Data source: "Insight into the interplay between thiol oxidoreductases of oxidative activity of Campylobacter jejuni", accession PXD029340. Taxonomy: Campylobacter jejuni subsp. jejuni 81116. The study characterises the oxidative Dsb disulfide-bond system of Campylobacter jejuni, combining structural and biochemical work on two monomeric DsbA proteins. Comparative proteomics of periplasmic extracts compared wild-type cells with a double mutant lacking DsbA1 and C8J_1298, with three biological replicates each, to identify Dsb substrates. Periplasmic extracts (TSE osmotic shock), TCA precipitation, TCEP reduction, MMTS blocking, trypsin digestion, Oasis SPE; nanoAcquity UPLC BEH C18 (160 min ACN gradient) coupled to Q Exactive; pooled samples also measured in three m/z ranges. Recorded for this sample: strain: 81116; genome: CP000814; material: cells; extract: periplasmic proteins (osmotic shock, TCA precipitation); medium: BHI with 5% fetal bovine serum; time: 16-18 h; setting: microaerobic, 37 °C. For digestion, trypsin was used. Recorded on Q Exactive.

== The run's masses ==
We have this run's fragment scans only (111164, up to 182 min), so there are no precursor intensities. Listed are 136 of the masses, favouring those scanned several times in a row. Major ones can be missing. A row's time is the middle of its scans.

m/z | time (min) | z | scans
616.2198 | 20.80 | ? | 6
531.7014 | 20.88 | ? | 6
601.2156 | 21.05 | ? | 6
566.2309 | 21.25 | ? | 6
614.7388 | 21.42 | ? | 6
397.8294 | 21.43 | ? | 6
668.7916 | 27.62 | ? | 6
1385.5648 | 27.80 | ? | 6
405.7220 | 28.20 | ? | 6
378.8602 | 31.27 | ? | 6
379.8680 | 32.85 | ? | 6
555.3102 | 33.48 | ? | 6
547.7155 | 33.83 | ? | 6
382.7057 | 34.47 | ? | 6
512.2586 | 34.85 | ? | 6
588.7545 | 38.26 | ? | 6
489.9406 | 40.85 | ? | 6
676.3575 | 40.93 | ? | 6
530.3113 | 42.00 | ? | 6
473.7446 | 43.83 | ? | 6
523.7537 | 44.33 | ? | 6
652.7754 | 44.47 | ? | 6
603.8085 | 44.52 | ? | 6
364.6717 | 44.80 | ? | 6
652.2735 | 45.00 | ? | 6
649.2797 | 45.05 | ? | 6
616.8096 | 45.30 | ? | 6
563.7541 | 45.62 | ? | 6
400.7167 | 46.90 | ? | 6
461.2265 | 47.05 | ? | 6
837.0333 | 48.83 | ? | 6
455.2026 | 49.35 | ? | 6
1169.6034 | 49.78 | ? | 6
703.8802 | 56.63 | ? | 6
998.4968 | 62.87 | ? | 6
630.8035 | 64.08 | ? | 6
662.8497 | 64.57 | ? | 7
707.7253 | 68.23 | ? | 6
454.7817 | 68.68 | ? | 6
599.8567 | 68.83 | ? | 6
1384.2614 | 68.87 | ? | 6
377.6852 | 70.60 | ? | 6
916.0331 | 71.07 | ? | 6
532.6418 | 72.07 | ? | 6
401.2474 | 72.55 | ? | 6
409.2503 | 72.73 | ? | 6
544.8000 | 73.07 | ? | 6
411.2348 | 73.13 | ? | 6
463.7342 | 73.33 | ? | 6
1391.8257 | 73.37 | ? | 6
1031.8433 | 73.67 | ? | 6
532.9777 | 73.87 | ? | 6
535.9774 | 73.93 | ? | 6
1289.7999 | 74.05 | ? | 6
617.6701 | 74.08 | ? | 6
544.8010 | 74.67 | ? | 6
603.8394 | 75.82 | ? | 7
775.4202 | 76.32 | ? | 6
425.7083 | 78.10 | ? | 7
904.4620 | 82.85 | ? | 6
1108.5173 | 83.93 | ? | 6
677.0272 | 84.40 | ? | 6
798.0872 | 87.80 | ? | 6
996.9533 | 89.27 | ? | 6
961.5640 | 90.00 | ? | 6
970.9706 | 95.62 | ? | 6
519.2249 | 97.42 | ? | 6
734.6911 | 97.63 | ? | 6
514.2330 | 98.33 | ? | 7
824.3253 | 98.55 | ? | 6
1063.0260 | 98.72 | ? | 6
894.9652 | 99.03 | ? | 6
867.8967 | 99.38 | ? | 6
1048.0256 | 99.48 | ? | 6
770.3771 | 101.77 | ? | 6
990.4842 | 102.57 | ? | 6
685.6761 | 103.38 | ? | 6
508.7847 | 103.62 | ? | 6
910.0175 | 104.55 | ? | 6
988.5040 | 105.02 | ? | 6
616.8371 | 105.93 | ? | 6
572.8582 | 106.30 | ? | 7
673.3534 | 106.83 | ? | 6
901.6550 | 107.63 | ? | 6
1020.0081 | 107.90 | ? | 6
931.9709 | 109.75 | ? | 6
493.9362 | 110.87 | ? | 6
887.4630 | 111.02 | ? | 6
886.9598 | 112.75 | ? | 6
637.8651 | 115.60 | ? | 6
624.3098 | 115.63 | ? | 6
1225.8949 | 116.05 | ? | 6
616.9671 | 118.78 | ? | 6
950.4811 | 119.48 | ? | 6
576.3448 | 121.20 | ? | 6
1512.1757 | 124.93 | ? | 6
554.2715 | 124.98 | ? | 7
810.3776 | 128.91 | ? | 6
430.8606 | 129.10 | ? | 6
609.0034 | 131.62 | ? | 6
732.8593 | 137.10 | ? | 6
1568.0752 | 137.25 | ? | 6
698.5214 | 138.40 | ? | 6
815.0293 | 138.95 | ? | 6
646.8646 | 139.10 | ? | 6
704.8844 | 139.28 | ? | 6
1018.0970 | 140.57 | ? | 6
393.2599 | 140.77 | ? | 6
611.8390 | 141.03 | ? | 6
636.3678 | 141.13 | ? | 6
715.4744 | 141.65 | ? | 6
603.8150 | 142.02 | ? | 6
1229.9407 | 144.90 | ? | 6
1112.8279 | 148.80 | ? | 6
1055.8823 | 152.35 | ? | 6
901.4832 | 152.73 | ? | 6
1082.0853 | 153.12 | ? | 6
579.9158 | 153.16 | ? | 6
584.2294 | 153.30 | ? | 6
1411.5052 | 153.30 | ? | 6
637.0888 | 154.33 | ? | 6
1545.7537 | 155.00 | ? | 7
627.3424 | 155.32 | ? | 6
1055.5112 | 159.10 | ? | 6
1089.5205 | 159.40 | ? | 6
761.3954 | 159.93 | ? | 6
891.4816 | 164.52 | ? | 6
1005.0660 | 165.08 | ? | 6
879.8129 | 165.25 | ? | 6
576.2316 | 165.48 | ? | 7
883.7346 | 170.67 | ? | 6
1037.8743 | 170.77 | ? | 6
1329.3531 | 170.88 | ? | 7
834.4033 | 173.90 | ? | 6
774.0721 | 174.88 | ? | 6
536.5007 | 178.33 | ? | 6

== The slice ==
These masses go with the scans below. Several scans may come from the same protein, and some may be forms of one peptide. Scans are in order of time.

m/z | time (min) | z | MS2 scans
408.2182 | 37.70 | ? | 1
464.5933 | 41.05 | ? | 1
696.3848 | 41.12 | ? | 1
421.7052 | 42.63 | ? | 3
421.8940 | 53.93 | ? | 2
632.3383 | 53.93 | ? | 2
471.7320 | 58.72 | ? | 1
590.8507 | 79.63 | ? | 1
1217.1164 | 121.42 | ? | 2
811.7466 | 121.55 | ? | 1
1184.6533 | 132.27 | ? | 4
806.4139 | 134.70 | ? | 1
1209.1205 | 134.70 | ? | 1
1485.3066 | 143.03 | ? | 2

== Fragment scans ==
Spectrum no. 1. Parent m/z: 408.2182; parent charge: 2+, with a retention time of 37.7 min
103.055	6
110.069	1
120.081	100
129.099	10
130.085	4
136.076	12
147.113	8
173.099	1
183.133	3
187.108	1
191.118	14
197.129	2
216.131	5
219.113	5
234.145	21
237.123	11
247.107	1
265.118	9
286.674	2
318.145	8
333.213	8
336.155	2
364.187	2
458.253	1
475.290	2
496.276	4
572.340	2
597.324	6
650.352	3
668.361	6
Interpreted peaks: 120.081 is imm. F | 130.085 is y1-17 | 136.076 is imm. Y | 147.113 is y1 | 187.108 is internal-VS | 191.118 is a2 | 216.131 is y2-18 | 219.113 is b2 | 234.145 is y2 | 237.123 is internal-TY-28 | 247.107 is internal-TY-18 | 265.118 is internal-TY | 318.145 is internal-ATY-18 | 333.213 is y3 | 336.155 is internal-ATY | 364.187 is internal-TYV | 496.276 is y4 | 597.324 is y5 | 650.352 is y6-18 | 668.361 is y6
Proposed sequence: FATYVSK
Probability correct: 0.99
Alternative assignments: none
Protein: ABC transporter substrate-binding protein (FZL57_00600, A0A5Y8XS57)

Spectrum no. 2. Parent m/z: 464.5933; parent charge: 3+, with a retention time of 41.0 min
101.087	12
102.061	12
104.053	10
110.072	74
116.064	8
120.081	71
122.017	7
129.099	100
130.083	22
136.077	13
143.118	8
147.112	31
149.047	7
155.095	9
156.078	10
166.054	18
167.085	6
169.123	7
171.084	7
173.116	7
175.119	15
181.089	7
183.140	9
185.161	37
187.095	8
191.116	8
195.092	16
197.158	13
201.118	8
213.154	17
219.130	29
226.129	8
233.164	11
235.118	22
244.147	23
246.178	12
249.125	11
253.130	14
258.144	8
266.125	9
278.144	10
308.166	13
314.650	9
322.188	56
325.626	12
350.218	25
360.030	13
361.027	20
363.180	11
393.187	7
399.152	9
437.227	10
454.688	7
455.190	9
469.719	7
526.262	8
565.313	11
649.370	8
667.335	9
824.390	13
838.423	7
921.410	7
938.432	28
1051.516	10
Interpreted peaks: 120.081 is imm. F | 175.119 is y1 | 322.188 is y2 | 469.719 is y8(2+) | 526.262 is y9(2+) | 565.313 is y4 | 824.390 is y7 | 921.410 is y8-17 | 938.432 is y8 | 1051.516 is y9
Proposed sequence: KLVINSGDKDFR
Probability correct: 0.99
Alternative assignments: none
Protein: ABC transporter substrate-binding protein (FZL57_00600, A0A5Y8XS57)

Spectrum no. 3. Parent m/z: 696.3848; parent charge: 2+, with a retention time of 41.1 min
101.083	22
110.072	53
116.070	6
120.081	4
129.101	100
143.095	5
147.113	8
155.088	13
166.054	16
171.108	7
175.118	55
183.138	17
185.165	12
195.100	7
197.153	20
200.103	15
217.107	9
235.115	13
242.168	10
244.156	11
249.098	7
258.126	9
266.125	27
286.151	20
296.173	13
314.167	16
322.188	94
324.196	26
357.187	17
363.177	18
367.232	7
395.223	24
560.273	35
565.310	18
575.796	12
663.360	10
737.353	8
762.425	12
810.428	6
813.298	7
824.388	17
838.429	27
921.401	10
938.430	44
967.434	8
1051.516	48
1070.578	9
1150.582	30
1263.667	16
The same neutral mass as scan 2, at another charge and at about the same time. Recurring here: that scan's y1, y2, y4, y7, y8 and y9.
Interpreted peaks: 120.081 is imm. F | 175.118 is y1 | 322.188 is y2 | 565.310 is y4 | 575.796 is y10(2+) | 737.353 is y6 | 810.428 is b8-17 | 824.388 is y7 | 921.401 is y8-17 | 938.430 is y8 | 1051.516 is y9 | 1070.578 is b10 | 1150.582 is y10 | 1263.667 is y11
Proposed sequence: KLVINSGDKDFR
Probability correct: 0.99
Alternative assignments: none
Protein: ABC transporter substrate-binding protein (FZL57_00600, A0A5Y8XS57)

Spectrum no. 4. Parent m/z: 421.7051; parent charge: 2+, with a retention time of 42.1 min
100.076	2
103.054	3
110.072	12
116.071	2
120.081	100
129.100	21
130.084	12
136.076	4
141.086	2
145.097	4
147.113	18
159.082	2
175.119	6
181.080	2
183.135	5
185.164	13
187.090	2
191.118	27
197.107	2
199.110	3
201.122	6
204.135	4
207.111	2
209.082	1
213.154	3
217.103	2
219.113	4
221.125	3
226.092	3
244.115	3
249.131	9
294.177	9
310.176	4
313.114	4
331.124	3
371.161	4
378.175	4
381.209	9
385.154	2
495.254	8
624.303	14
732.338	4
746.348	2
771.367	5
Interpreted peaks: 120.081 is imm. F | 130.084 is y1-17 | 147.113 is y1 | 191.118 is a2 | 219.113 is b2 | 294.177 is y2 | 313.114 is internal-ENS-18 | 331.124 is internal-ENS | 381.209 is y3 | 495.254 is y4 | 624.303 is y5 | 771.367 is y6
Proposed sequence: AFENSFK
Probability correct: 0.99
Alternative assignments: none
Protein: ABC transporter substrate-binding protein (FZL57_00600, A0A5Y8XS57)

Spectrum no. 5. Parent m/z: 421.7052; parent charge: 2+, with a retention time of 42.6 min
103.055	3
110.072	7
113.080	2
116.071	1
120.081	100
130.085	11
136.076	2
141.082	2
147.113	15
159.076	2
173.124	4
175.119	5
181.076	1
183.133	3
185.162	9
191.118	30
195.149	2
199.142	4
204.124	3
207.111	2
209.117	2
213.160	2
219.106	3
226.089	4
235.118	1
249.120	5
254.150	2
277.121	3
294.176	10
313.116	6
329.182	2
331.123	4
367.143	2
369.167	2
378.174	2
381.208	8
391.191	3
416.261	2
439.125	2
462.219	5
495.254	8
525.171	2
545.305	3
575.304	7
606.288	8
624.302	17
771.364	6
The same precursor as scan 4. Recurring here: that scan's y1, y2, y3, y4, y5 and y6.
Interpreted peaks: 120.081 is imm. F | 130.085 is y1-17 | 147.113 is y1 | 191.118 is a2 | 294.176 is y2 | 331.123 is internal-ENS | 381.208 is y3 | 495.254 is y4 | 606.288 is y5-18 | 624.302 is y5 | 771.364 is y6
Proposed sequence: AFENSFK
Probability correct: 0.99
Alternative assignments: none
Protein: ABC transporter substrate-binding protein (FZL57_00600, A0A5Y8XS57)

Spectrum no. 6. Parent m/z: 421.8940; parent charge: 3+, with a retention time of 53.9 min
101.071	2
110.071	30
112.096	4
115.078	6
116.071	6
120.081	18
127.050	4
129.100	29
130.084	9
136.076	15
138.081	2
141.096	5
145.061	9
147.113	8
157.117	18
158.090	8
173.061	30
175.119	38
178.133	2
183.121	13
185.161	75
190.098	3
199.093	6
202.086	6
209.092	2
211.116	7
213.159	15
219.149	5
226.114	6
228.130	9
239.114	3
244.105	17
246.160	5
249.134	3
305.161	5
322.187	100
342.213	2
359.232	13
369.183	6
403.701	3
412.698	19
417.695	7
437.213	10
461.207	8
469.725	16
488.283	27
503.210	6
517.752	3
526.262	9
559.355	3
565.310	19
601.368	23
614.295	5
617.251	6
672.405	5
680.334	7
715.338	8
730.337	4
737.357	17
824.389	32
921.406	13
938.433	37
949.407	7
Against scan 3, this peptide measures about 128.09 Da lighter. The peaks in common include scan 3's y1, y2, y4, y6, y7 and y8.
Interpreted peaks: 120.081 is imm. F | 127.050 is internal-SG-18 | 145.061 is internal-SG | 158.090 is y1-17 | 175.119 is y1 | 213.159 is b2 | 305.161 is y2-17 | 322.187 is y2 | 369.183 is y6(2+) | 412.698 is y7(2+) | 437.213 is y3 | 461.207 is y8-17(2+) | 469.725 is y8(2+) | 517.752 is y9-17(2+) | 526.262 is y9(2+) | 565.310 is y4 | 680.334 is y5 | 737.357 is y6 | 824.389 is y7 | 921.406 is y8-17 | 938.433 is y8
Proposed sequence: LVINSGDKDFR
Probability correct: 0.99
Alternative assignments: none
Protein: ABC transporter substrate-binding protein (FZL57_00600, A0A5Y8XS57)

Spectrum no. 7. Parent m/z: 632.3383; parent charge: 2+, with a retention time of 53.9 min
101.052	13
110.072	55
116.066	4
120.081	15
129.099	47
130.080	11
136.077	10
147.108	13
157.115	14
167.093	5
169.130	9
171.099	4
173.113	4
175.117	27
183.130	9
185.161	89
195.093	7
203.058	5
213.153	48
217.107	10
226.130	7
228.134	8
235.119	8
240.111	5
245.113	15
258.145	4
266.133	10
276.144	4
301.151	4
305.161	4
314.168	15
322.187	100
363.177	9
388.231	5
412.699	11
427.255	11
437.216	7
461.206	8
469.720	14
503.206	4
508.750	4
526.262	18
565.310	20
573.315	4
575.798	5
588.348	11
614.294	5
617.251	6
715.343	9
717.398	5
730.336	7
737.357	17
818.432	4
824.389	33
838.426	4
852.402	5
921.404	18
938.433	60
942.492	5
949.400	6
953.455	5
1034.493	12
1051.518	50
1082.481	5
The same neutral mass as scan 6, in a different charge state and at about the same time. The peaks in common include that scan's y3, y4, y6, y7, y7(2+), y8, y8(2+) and y9(2+).
Interpreted peaks: 120.081 is imm. F | 175.117 is y1 | 228.134 is internal-IN | 301.151 is internal-GDK | 305.161 is y2-17 | 322.187 is y2 | 412.699 is y7(2+) | 437.216 is y3 | 461.206 is y8-17(2+) | 469.720 is y8(2+) | 526.262 is y9(2+) | 565.310 is y4 | 575.798 is y10(2+) | 737.357 is y6 | 824.389 is y7 | 921.404 is y8-17 | 938.433 is y8 | 942.492 is b9 | 1034.493 is y9-17 | 1051.518 is y9
Proposed sequence: LVINSGDKDFR
Probability correct: 0.99
Alternative assignments: none
Protein: ABC transporter substrate-binding protein (FZL57_00600, A0A5Y8XS57)

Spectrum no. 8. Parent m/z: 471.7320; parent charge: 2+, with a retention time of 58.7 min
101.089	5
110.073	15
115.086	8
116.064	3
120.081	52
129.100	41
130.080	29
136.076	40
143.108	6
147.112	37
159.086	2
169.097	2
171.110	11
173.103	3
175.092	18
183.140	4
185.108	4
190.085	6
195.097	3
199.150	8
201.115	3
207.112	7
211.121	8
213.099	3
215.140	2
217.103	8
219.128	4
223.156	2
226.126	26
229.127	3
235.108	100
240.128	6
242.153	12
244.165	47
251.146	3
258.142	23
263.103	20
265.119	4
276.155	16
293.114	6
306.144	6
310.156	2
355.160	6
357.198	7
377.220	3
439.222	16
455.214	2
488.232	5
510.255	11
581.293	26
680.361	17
Interpreted peaks: 120.081 is imm. F | 136.076 is imm. Y | 147.112 is y1 | 235.108 is a2 | 258.142 is y2-18 | 263.103 is b2 | 265.119 is internal-YE-28 | 276.155 is y2 | 293.114 is internal-YE | 306.144 is internal-AAY | 439.222 is y3 | 510.255 is y4 | 581.293 is y5 | 680.361 is y6
Proposed sequence: DFVAAYEK
Probability correct: 0.99
Alternative assignments: none
Protein: ABC transporter substrate-binding protein (FZL57_00600, A0A5Y8XS57)

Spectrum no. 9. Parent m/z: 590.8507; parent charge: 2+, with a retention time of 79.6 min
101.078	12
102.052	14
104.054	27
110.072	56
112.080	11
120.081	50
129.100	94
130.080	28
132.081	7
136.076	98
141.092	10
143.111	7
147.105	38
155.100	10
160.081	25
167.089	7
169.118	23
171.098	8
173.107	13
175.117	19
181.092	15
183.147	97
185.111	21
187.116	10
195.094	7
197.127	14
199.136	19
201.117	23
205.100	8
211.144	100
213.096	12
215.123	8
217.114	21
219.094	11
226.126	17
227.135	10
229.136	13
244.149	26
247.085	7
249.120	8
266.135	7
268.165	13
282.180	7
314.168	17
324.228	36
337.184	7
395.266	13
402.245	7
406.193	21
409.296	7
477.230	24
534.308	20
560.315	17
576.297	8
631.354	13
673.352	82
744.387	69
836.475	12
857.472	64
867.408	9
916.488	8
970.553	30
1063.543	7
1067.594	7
Interpreted peaks: 183.147 is a2 | 211.144 is b2 | 268.165 is internal-APV | 282.180 is internal-IAP | 324.228 is b3 | 395.266 is internal-PLIA | 406.193 is y4 | 477.230 is y5 | 534.308 is y11(2+) | 576.297 is y6 | 673.352 is y7 | 744.387 is y8 | 857.472 is y9 | 970.553 is y10
Proposed sequence: IPLIAPVASGDK
Probability correct: 0.99
Alternative assignments: none
Protein: ABC transporter substrate-binding protein (FZL57_00600, A0A5Y8XS57)

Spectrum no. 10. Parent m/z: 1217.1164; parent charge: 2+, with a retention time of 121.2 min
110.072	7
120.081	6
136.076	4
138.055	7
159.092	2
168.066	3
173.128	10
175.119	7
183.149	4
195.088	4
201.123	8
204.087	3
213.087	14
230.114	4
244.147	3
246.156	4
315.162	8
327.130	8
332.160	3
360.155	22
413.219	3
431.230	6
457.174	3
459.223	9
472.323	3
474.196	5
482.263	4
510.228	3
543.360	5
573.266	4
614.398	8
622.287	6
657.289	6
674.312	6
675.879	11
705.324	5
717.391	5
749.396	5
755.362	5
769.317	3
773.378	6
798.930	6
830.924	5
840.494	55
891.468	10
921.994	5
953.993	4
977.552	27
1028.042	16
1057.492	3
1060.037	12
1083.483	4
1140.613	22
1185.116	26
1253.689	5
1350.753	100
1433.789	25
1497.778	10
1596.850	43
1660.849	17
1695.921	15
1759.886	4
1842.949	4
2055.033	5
Interpreted peaks: 110.072 is imm. H | 120.081 is imm. F | 136.076 is imm. Y | 173.128 is a2 | 175.119 is y1 | 201.123 is b2 | 213.087 is internal-PD | 246.156 is y2 | 315.162 is b3 | 327.130 is internal-NPD | 360.155 is internal-PDF | 459.223 is internal-PDFV | 472.323 is y4 | 474.196 is internal-NPDF | 482.263 is internal-PEAAL | 543.360 is y5 | 614.398 is y6 | 622.287 is internal-PDFVY | 657.289 is b6-17 | 674.312 is b6 | 675.879 is y12(2+) | 749.396 is y13(2+) | 769.317 is internal-PDFVYM[+15.9949] | 773.378 is b7 | 798.930 is y14-64(2+) | 830.924 is y14(2+) | 840.494 is y8 | 921.994 is y16-64(2+) | 953.993 is y16(2+) | 977.552 is y9 | 1028.042 is y18-64(2+) | 1060.037 is y18(2+) | 1083.483 is b9 | 1140.613 is y10 | 1185.116 is prec-64(2+) | 1253.689 is y11 | 1350.753 is y12 | 1433.789 is y13-64 | 1497.778 is y13 | 1596.850 is y14-64 | 1660.849 is y14 | 1695.921 is y15-64
Proposed sequence: SLNPDFVYM[+15.9949]PIYHPEAALIAR
Probability correct: 0.99
Alternative assignments: none
Protein: ABC transporter substrate-binding protein (FZL57_00600, A0A5Y8XS57)

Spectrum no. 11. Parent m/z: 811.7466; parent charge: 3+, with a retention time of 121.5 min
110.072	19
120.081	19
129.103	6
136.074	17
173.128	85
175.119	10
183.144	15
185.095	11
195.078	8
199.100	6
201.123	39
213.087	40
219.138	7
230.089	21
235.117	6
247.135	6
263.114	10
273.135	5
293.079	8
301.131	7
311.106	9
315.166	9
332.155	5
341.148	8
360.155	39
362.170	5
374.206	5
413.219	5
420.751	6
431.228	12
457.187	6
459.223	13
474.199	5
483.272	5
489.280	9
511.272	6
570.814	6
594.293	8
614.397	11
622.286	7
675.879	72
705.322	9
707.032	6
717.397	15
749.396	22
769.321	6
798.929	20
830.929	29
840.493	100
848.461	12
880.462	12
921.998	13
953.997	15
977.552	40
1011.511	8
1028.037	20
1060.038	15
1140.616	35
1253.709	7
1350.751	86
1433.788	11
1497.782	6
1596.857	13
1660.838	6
Same neutral mass as scan 10, at another charge and at about the same time. The peaks in common include scan 10's y12, y12(2+), y13, y13(2+), y14, y14(2+), y16(2+) and y18(2+).
Interpreted peaks: 110.072 is imm. H | 120.081 is imm. F | 136.074 is imm. Y | 173.128 is a2 | 175.119 is y1 | 201.123 is b2 | 213.087 is internal-PD | 235.117 is internal-HP | 273.135 is internal-YH-28 | 301.131 is internal-YH | 311.106 is internal-YM[+15.9949] | 315.166 is b3 | 360.155 is internal-PDF | 362.170 is internal-DFV | 374.206 is internal-PIY | 420.751 is y8(2+) | 459.223 is internal-PDFV | 474.199 is internal-NPDF | 489.280 is y9(2+) | 570.814 is y10(2+) | 614.397 is y6 | 622.286 is internal-PDFVY | 675.879 is y12(2+) | 707.032 is y18(3+) | 717.397 is y13-64(2+) | 749.396 is y13(2+) | 769.321 is internal-PDFVYM[+15.9949] | 798.929 is y14-64(2+) | 830.929 is y14(2+) | 840.493 is y8 | 848.461 is y15-64(2+) | 880.462 is y15(2+) | 921.998 is y16-64(2+) | 953.997 is y16(2+) | 977.552 is y9 | 1011.511 is y17(2+) | 1028.037 is y18-64(2+) | 1060.038 is y18(2+) | 1140.616 is y10 | 1253.709 is y11 | 1350.751 is y12 | 1433.788 is y13-64 | 1497.782 is y13 | 1596.857 is y14-64 | 1660.838 is y14
Proposed sequence: SLNPDFVYM[+15.9949]PIYHPEAALIAR
Probability correct: 0.99
Alternative assignments: none
Protein: ABC transporter substrate-binding protein (FZL57_00600, A0A5Y8XS57)

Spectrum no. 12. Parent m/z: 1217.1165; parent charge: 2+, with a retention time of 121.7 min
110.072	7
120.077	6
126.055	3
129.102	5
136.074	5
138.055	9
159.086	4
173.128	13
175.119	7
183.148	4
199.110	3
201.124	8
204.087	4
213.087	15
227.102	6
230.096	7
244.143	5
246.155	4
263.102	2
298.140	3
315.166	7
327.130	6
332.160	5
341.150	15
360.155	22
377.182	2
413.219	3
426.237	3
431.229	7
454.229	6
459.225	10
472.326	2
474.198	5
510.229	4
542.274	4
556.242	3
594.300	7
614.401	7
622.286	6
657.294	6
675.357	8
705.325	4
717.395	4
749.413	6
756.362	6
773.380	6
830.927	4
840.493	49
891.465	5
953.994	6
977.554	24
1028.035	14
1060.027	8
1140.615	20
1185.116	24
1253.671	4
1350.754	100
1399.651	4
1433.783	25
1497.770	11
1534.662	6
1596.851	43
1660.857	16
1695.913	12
Same precursor as scan 10. Shared peaks include scan 10's y9, y10, y12, y13, y14, y14(2+), y16(2+) and y18(2+).
Interpreted peaks: 110.072 is imm. H | 136.074 is imm. Y | 173.128 is a2 | 175.119 is y1 | 199.110 is internal-PE-28 | 201.124 is b2 | 213.087 is internal-PD | 227.102 is internal-PE | 246.155 is y2 | 263.102 is internal-DF | 298.140 is b3-17 | 315.166 is b3 | 327.130 is internal-NPD | 360.155 is internal-PDF | 459.225 is internal-PDFV | 472.326 is y4 | 474.198 is internal-NPDF | 510.229 is b5-17 | 614.401 is y6 | 622.286 is internal-PDFVY | 657.294 is b6-17 | 756.362 is b7-17 | 773.380 is b7 | 830.927 is y14(2+) | 840.493 is y8 | 953.994 is y16(2+) | 977.554 is y9 | 1028.035 is y18-64(2+) | 1060.027 is y18(2+) | 1140.615 is y10 | 1185.116 is prec-64(2+) | 1350.754 is y12 | 1433.783 is y13-64 | 1497.770 is y13 | 1596.851 is y14-64 | 1660.857 is y14 | 1695.913 is y15-64
Proposed sequence: SLNPDFVYM[+15.9949]PIYHPEAALIAR
Probability correct: 0.99
Alternative assignments: none
Protein: ABC transporter substrate-binding protein (FZL57_00600, A0A5Y8XS57)

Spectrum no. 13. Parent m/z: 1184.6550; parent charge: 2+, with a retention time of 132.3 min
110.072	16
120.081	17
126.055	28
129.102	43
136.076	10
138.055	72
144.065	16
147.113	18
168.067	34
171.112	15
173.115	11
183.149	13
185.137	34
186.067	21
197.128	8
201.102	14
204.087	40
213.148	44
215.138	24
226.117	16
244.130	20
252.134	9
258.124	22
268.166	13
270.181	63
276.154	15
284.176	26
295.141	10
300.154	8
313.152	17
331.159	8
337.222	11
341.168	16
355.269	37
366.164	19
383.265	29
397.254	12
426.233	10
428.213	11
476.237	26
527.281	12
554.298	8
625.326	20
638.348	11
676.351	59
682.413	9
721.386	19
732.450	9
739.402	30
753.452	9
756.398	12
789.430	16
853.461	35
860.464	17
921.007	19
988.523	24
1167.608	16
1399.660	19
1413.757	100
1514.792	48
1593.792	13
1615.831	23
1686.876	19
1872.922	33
Interpreted peaks: 129.102 is y1-18 | 147.113 is y1 | 270.181 is b3 | 276.154 is y2 | 295.141 is internal-TPN-18 | 300.154 is internal-IGE | 313.152 is internal-TPN | 355.269 is a4 | 383.265 is b4 | 426.233 is internal-PNTI | 476.237 is y4 | 625.326 is internal-PNTIQA | 676.351 is y6 | 682.413 is b7 | 753.452 is b8 | 789.430 is y7 | 860.464 is y8 | 988.523 is y9 | 1413.757 is y13 | 1514.792 is y14 | 1615.831 is y15 | 1686.876 is y16 | 1872.922 is y18
Proposed sequence: VLGIIGEATTPNTIQAISIAEEK
Probability correct: 0.99
Alternative assignments: none
Protein: ABC transporter substrate-binding protein (FZL57_00600, A0A5Y8XS57)

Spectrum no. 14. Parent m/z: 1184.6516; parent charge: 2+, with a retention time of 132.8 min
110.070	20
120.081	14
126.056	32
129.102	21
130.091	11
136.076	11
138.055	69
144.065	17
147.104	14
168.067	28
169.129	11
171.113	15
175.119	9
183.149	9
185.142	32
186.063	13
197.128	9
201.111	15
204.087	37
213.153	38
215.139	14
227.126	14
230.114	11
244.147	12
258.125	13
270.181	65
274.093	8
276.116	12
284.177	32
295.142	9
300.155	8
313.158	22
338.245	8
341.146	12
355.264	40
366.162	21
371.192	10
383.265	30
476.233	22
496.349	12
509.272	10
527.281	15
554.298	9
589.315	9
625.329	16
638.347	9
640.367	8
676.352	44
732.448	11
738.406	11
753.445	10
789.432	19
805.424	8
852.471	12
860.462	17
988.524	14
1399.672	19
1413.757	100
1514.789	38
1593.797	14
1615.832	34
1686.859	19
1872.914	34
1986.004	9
Same precursor as scan 13. The peaks in common include scan 13's y7, y8, y9, y13, y14, y15, y16 and y18.
Interpreted peaks: 129.102 is y1-18 | 270.181 is b3 | 300.155 is internal-IGE | 371.192 is internal-IGEA | 383.265 is b4 | 476.233 is y4 | 496.349 is b5 | 589.315 is y5 | 625.329 is internal-PNTIQA | 676.352 is y6 | 753.445 is b8 | 789.432 is y7 | 860.462 is y8 | 988.524 is y9 | 1413.757 is y13 | 1514.789 is y14 | 1615.832 is y15 | 1686.859 is y16 | 1872.914 is y18 | 1986.004 is y19
Proposed sequence: VLGIIGEATTPNTIQAISIAEEK
Probability correct: 0.99
Alternative assignments: none
Protein: ABC transporter substrate-binding protein (FZL57_00600, A0A5Y8XS57)

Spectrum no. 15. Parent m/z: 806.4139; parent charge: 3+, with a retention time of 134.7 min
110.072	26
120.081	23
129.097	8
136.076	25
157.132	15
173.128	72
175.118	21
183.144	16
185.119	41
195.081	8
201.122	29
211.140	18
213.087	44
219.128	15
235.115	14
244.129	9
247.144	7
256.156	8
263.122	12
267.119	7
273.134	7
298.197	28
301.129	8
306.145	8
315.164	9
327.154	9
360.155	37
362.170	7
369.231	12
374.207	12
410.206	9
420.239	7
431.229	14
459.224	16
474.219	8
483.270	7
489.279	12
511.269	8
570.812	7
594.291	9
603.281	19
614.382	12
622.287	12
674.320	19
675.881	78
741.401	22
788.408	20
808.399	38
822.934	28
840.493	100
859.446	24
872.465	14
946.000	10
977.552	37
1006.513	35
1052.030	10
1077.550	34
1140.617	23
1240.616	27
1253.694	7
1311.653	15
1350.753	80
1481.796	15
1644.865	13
Compared with scan 11, this peptide measures about 16.00 Da lighter. Recurring here: that scan's y8, y9, y9(2+), y10, y10(2+), y11, y12 and y12(2+). Shifted by that mass, divided by the ion's charge: that scan's y13 to 1481.796, y13(2+) to 741.401, y14 to 1644.865, y14(2+) to 822.934, y15(2+) to 872.465.
Interpreted peaks: 110.072 is imm. H | 120.081 is imm. F | 136.076 is imm. Y | 173.128 is a2 | 175.118 is y1 | 201.122 is b2 | 213.087 is internal-PD | 247.144 is internal-FV | 273.134 is internal-YH-28 | 301.129 is internal-YH | 315.164 is b3 | 360.155 is internal-PDF | 362.170 is internal-DFV | 374.207 is internal-PIY | 410.206 is internal-FVY | 459.224 is internal-PDFV | 489.279 is y9(2+) | 511.269 is internal-PIYH | 570.812 is y10(2+) | 622.287 is internal-PDFVY | 674.320 is b6 | 675.881 is y12(2+) | 741.401 is y13(2+) | 822.934 is y14(2+) | 840.493 is y8 | 872.465 is y15(2+) | 946.000 is y16(2+) | 977.552 is y9 | 1052.030 is y18(2+) | 1077.550 is b19-18(2+) | 1140.617 is y10 | 1253.694 is y11 | 1350.753 is y12 | 1481.796 is y13 | 1644.865 is y14
Proposed sequence: SLNPDFVYMPIYHPEAALIAR
Probability correct: 0.99
Alternative assignments: none
Protein: ABC transporter substrate-binding protein (FZL57_00600, A0A5Y8XS57)

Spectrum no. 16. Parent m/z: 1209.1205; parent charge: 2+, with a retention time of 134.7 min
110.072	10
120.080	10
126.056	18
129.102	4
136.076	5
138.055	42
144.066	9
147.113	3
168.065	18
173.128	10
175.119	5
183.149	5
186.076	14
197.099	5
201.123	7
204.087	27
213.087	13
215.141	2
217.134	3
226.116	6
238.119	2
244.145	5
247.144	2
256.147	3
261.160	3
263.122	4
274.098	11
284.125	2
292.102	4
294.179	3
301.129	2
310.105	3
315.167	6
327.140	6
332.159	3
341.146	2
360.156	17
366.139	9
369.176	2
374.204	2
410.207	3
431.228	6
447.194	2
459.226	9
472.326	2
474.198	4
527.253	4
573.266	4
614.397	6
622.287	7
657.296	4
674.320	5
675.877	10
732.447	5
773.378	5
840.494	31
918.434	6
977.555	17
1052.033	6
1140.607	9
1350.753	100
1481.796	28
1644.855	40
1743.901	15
Same neutral mass as scan 15, in a different charge state and at about the same time. Shared peaks include that scan's y8, y9, y10, y12, y12(2+), y13, y14 and y18(2+).
Interpreted peaks: 110.072 is imm. H | 120.080 is imm. F | 136.076 is imm. Y | 173.128 is a2 | 175.119 is y1 | 201.123 is b2 | 213.087 is internal-PD | 247.144 is internal-FV | 301.129 is internal-YH | 315.167 is b3 | 360.156 is internal-PDF | 369.176 is internal-PEAA | 374.204 is internal-PIY | 410.207 is internal-FVY | 459.226 is internal-PDFV | 472.326 is y4 | 474.198 is internal-NPDF | 527.253 is b5 | 614.397 is y6 | 622.287 is internal-PDFVY | 657.296 is b6-17 | 674.320 is b6 | 675.877 is y12(2+) | 773.378 is b7 | 840.494 is y8 | 918.434 is b8-18 | 977.555 is y9 | 1052.033 is y18(2+) | 1140.607 is y10 | 1350.753 is y12 | 1481.796 is y13 | 1644.855 is y14 | 1743.901 is y15
Proposed sequence: SLNPDFVYMPIYHPEAALIAR
Probability correct: 0.99
Alternative assignments: none
Protein: ABC transporter substrate-binding protein (FZL57_00600, A0A5Y8XS57)

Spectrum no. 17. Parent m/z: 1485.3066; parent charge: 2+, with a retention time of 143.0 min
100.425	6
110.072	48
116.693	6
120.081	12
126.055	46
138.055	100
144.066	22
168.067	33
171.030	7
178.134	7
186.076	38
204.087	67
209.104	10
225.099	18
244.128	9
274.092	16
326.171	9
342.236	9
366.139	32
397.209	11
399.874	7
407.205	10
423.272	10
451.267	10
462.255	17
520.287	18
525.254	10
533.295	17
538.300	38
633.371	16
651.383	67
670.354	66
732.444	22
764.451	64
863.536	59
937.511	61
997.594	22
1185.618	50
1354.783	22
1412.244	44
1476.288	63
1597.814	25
Interpreted peaks: 110.072 is imm. H | 120.081 is imm. F | 209.104 is internal-HA | 225.099 is internal-SH | 244.128 is y2-18 | 423.272 is a4 | 451.267 is b4 | 462.255 is y4 | 520.287 is b5-18 | 533.295 is y5 | 538.300 is b5 | 633.371 is b6-18 | 651.383 is b6 | 670.354 is y6 | 863.536 is b8 | 937.511 is y9 | 1185.618 is y11 | 1354.783 is b13-18 | 1412.244 is b27(2+) | 1476.288 is prec-18(2+) | 1597.814 is y15
Proposed sequence: LLSHSLLVTLASHLPSDFTPAVHASLDK
Probability correct: 0.90
Alternative assignments: none
Protein: Hemoglobin subunit alpha (HBA, P01966, Bos taurus) (or a close relative), a common contaminant

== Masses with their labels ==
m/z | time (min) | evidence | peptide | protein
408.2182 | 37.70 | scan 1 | FATYVSK | ABC transporter substrate-binding protein (A0A5Y8XS57)
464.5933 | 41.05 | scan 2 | KLVINSGDKDFR | ABC transporter substrate-binding protein (A0A5Y8XS57)
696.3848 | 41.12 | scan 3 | KLVINSGDKDFR | ABC transporter substrate-binding protein (A0A5Y8XS57)
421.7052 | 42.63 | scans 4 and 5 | AFENSFK | ABC transporter substrate-binding protein (A0A5Y8XS57)
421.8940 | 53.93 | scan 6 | LVINSGDKDFR | ABC transporter substrate-binding protein (A0A5Y8XS57)
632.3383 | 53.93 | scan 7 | LVINSGDKDFR | ABC transporter substrate-binding protein (A0A5Y8XS57)
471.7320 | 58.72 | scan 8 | DFVAAYEK | ABC transporter substrate-binding protein (A0A5Y8XS57)
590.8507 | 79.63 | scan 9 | IPLIAPVASGDK | ABC transporter substrate-binding protein (A0A5Y8XS57)
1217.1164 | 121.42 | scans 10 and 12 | SLNPDFVYM[+15.9949]PIYHPEAALIAR | ABC transporter substrate-binding protein (A0A5Y8XS57)
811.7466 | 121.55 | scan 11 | SLNPDFVYM[+15.9949]PIYHPEAALIAR | ABC transporter substrate-binding protein (A0A5Y8XS57)
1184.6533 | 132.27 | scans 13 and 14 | VLGIIGEATTPNTIQAISIAEEK | ABC transporter substrate-binding protein (A0A5Y8XS57)
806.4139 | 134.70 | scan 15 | SLNPDFVYMPIYHPEAALIAR | ABC transporter substrate-binding protein (A0A5Y8XS57)
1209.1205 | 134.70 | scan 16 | SLNPDFVYMPIYHPEAALIAR | ABC transporter substrate-binding protein (A0A5Y8XS57)
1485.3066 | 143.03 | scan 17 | LLSHSLLVTLASHLPSDFTPAVHASLDK | HBA of Bos taurus (or a close relative), a contaminant

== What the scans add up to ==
- Scans 1, 2, 3, 4, 5, 6, 7, 8, 9, 10, 11, 12, 13, 14, 15 and 16: 8 peptides of ABC transporter substrate-binding protein (FZL57_00600, A0A5Y8XS57). These scans cover residues 88-110, 112-123, 145-151, 175-181, 190-201, 209-229 and 280-287 of its 371 residues.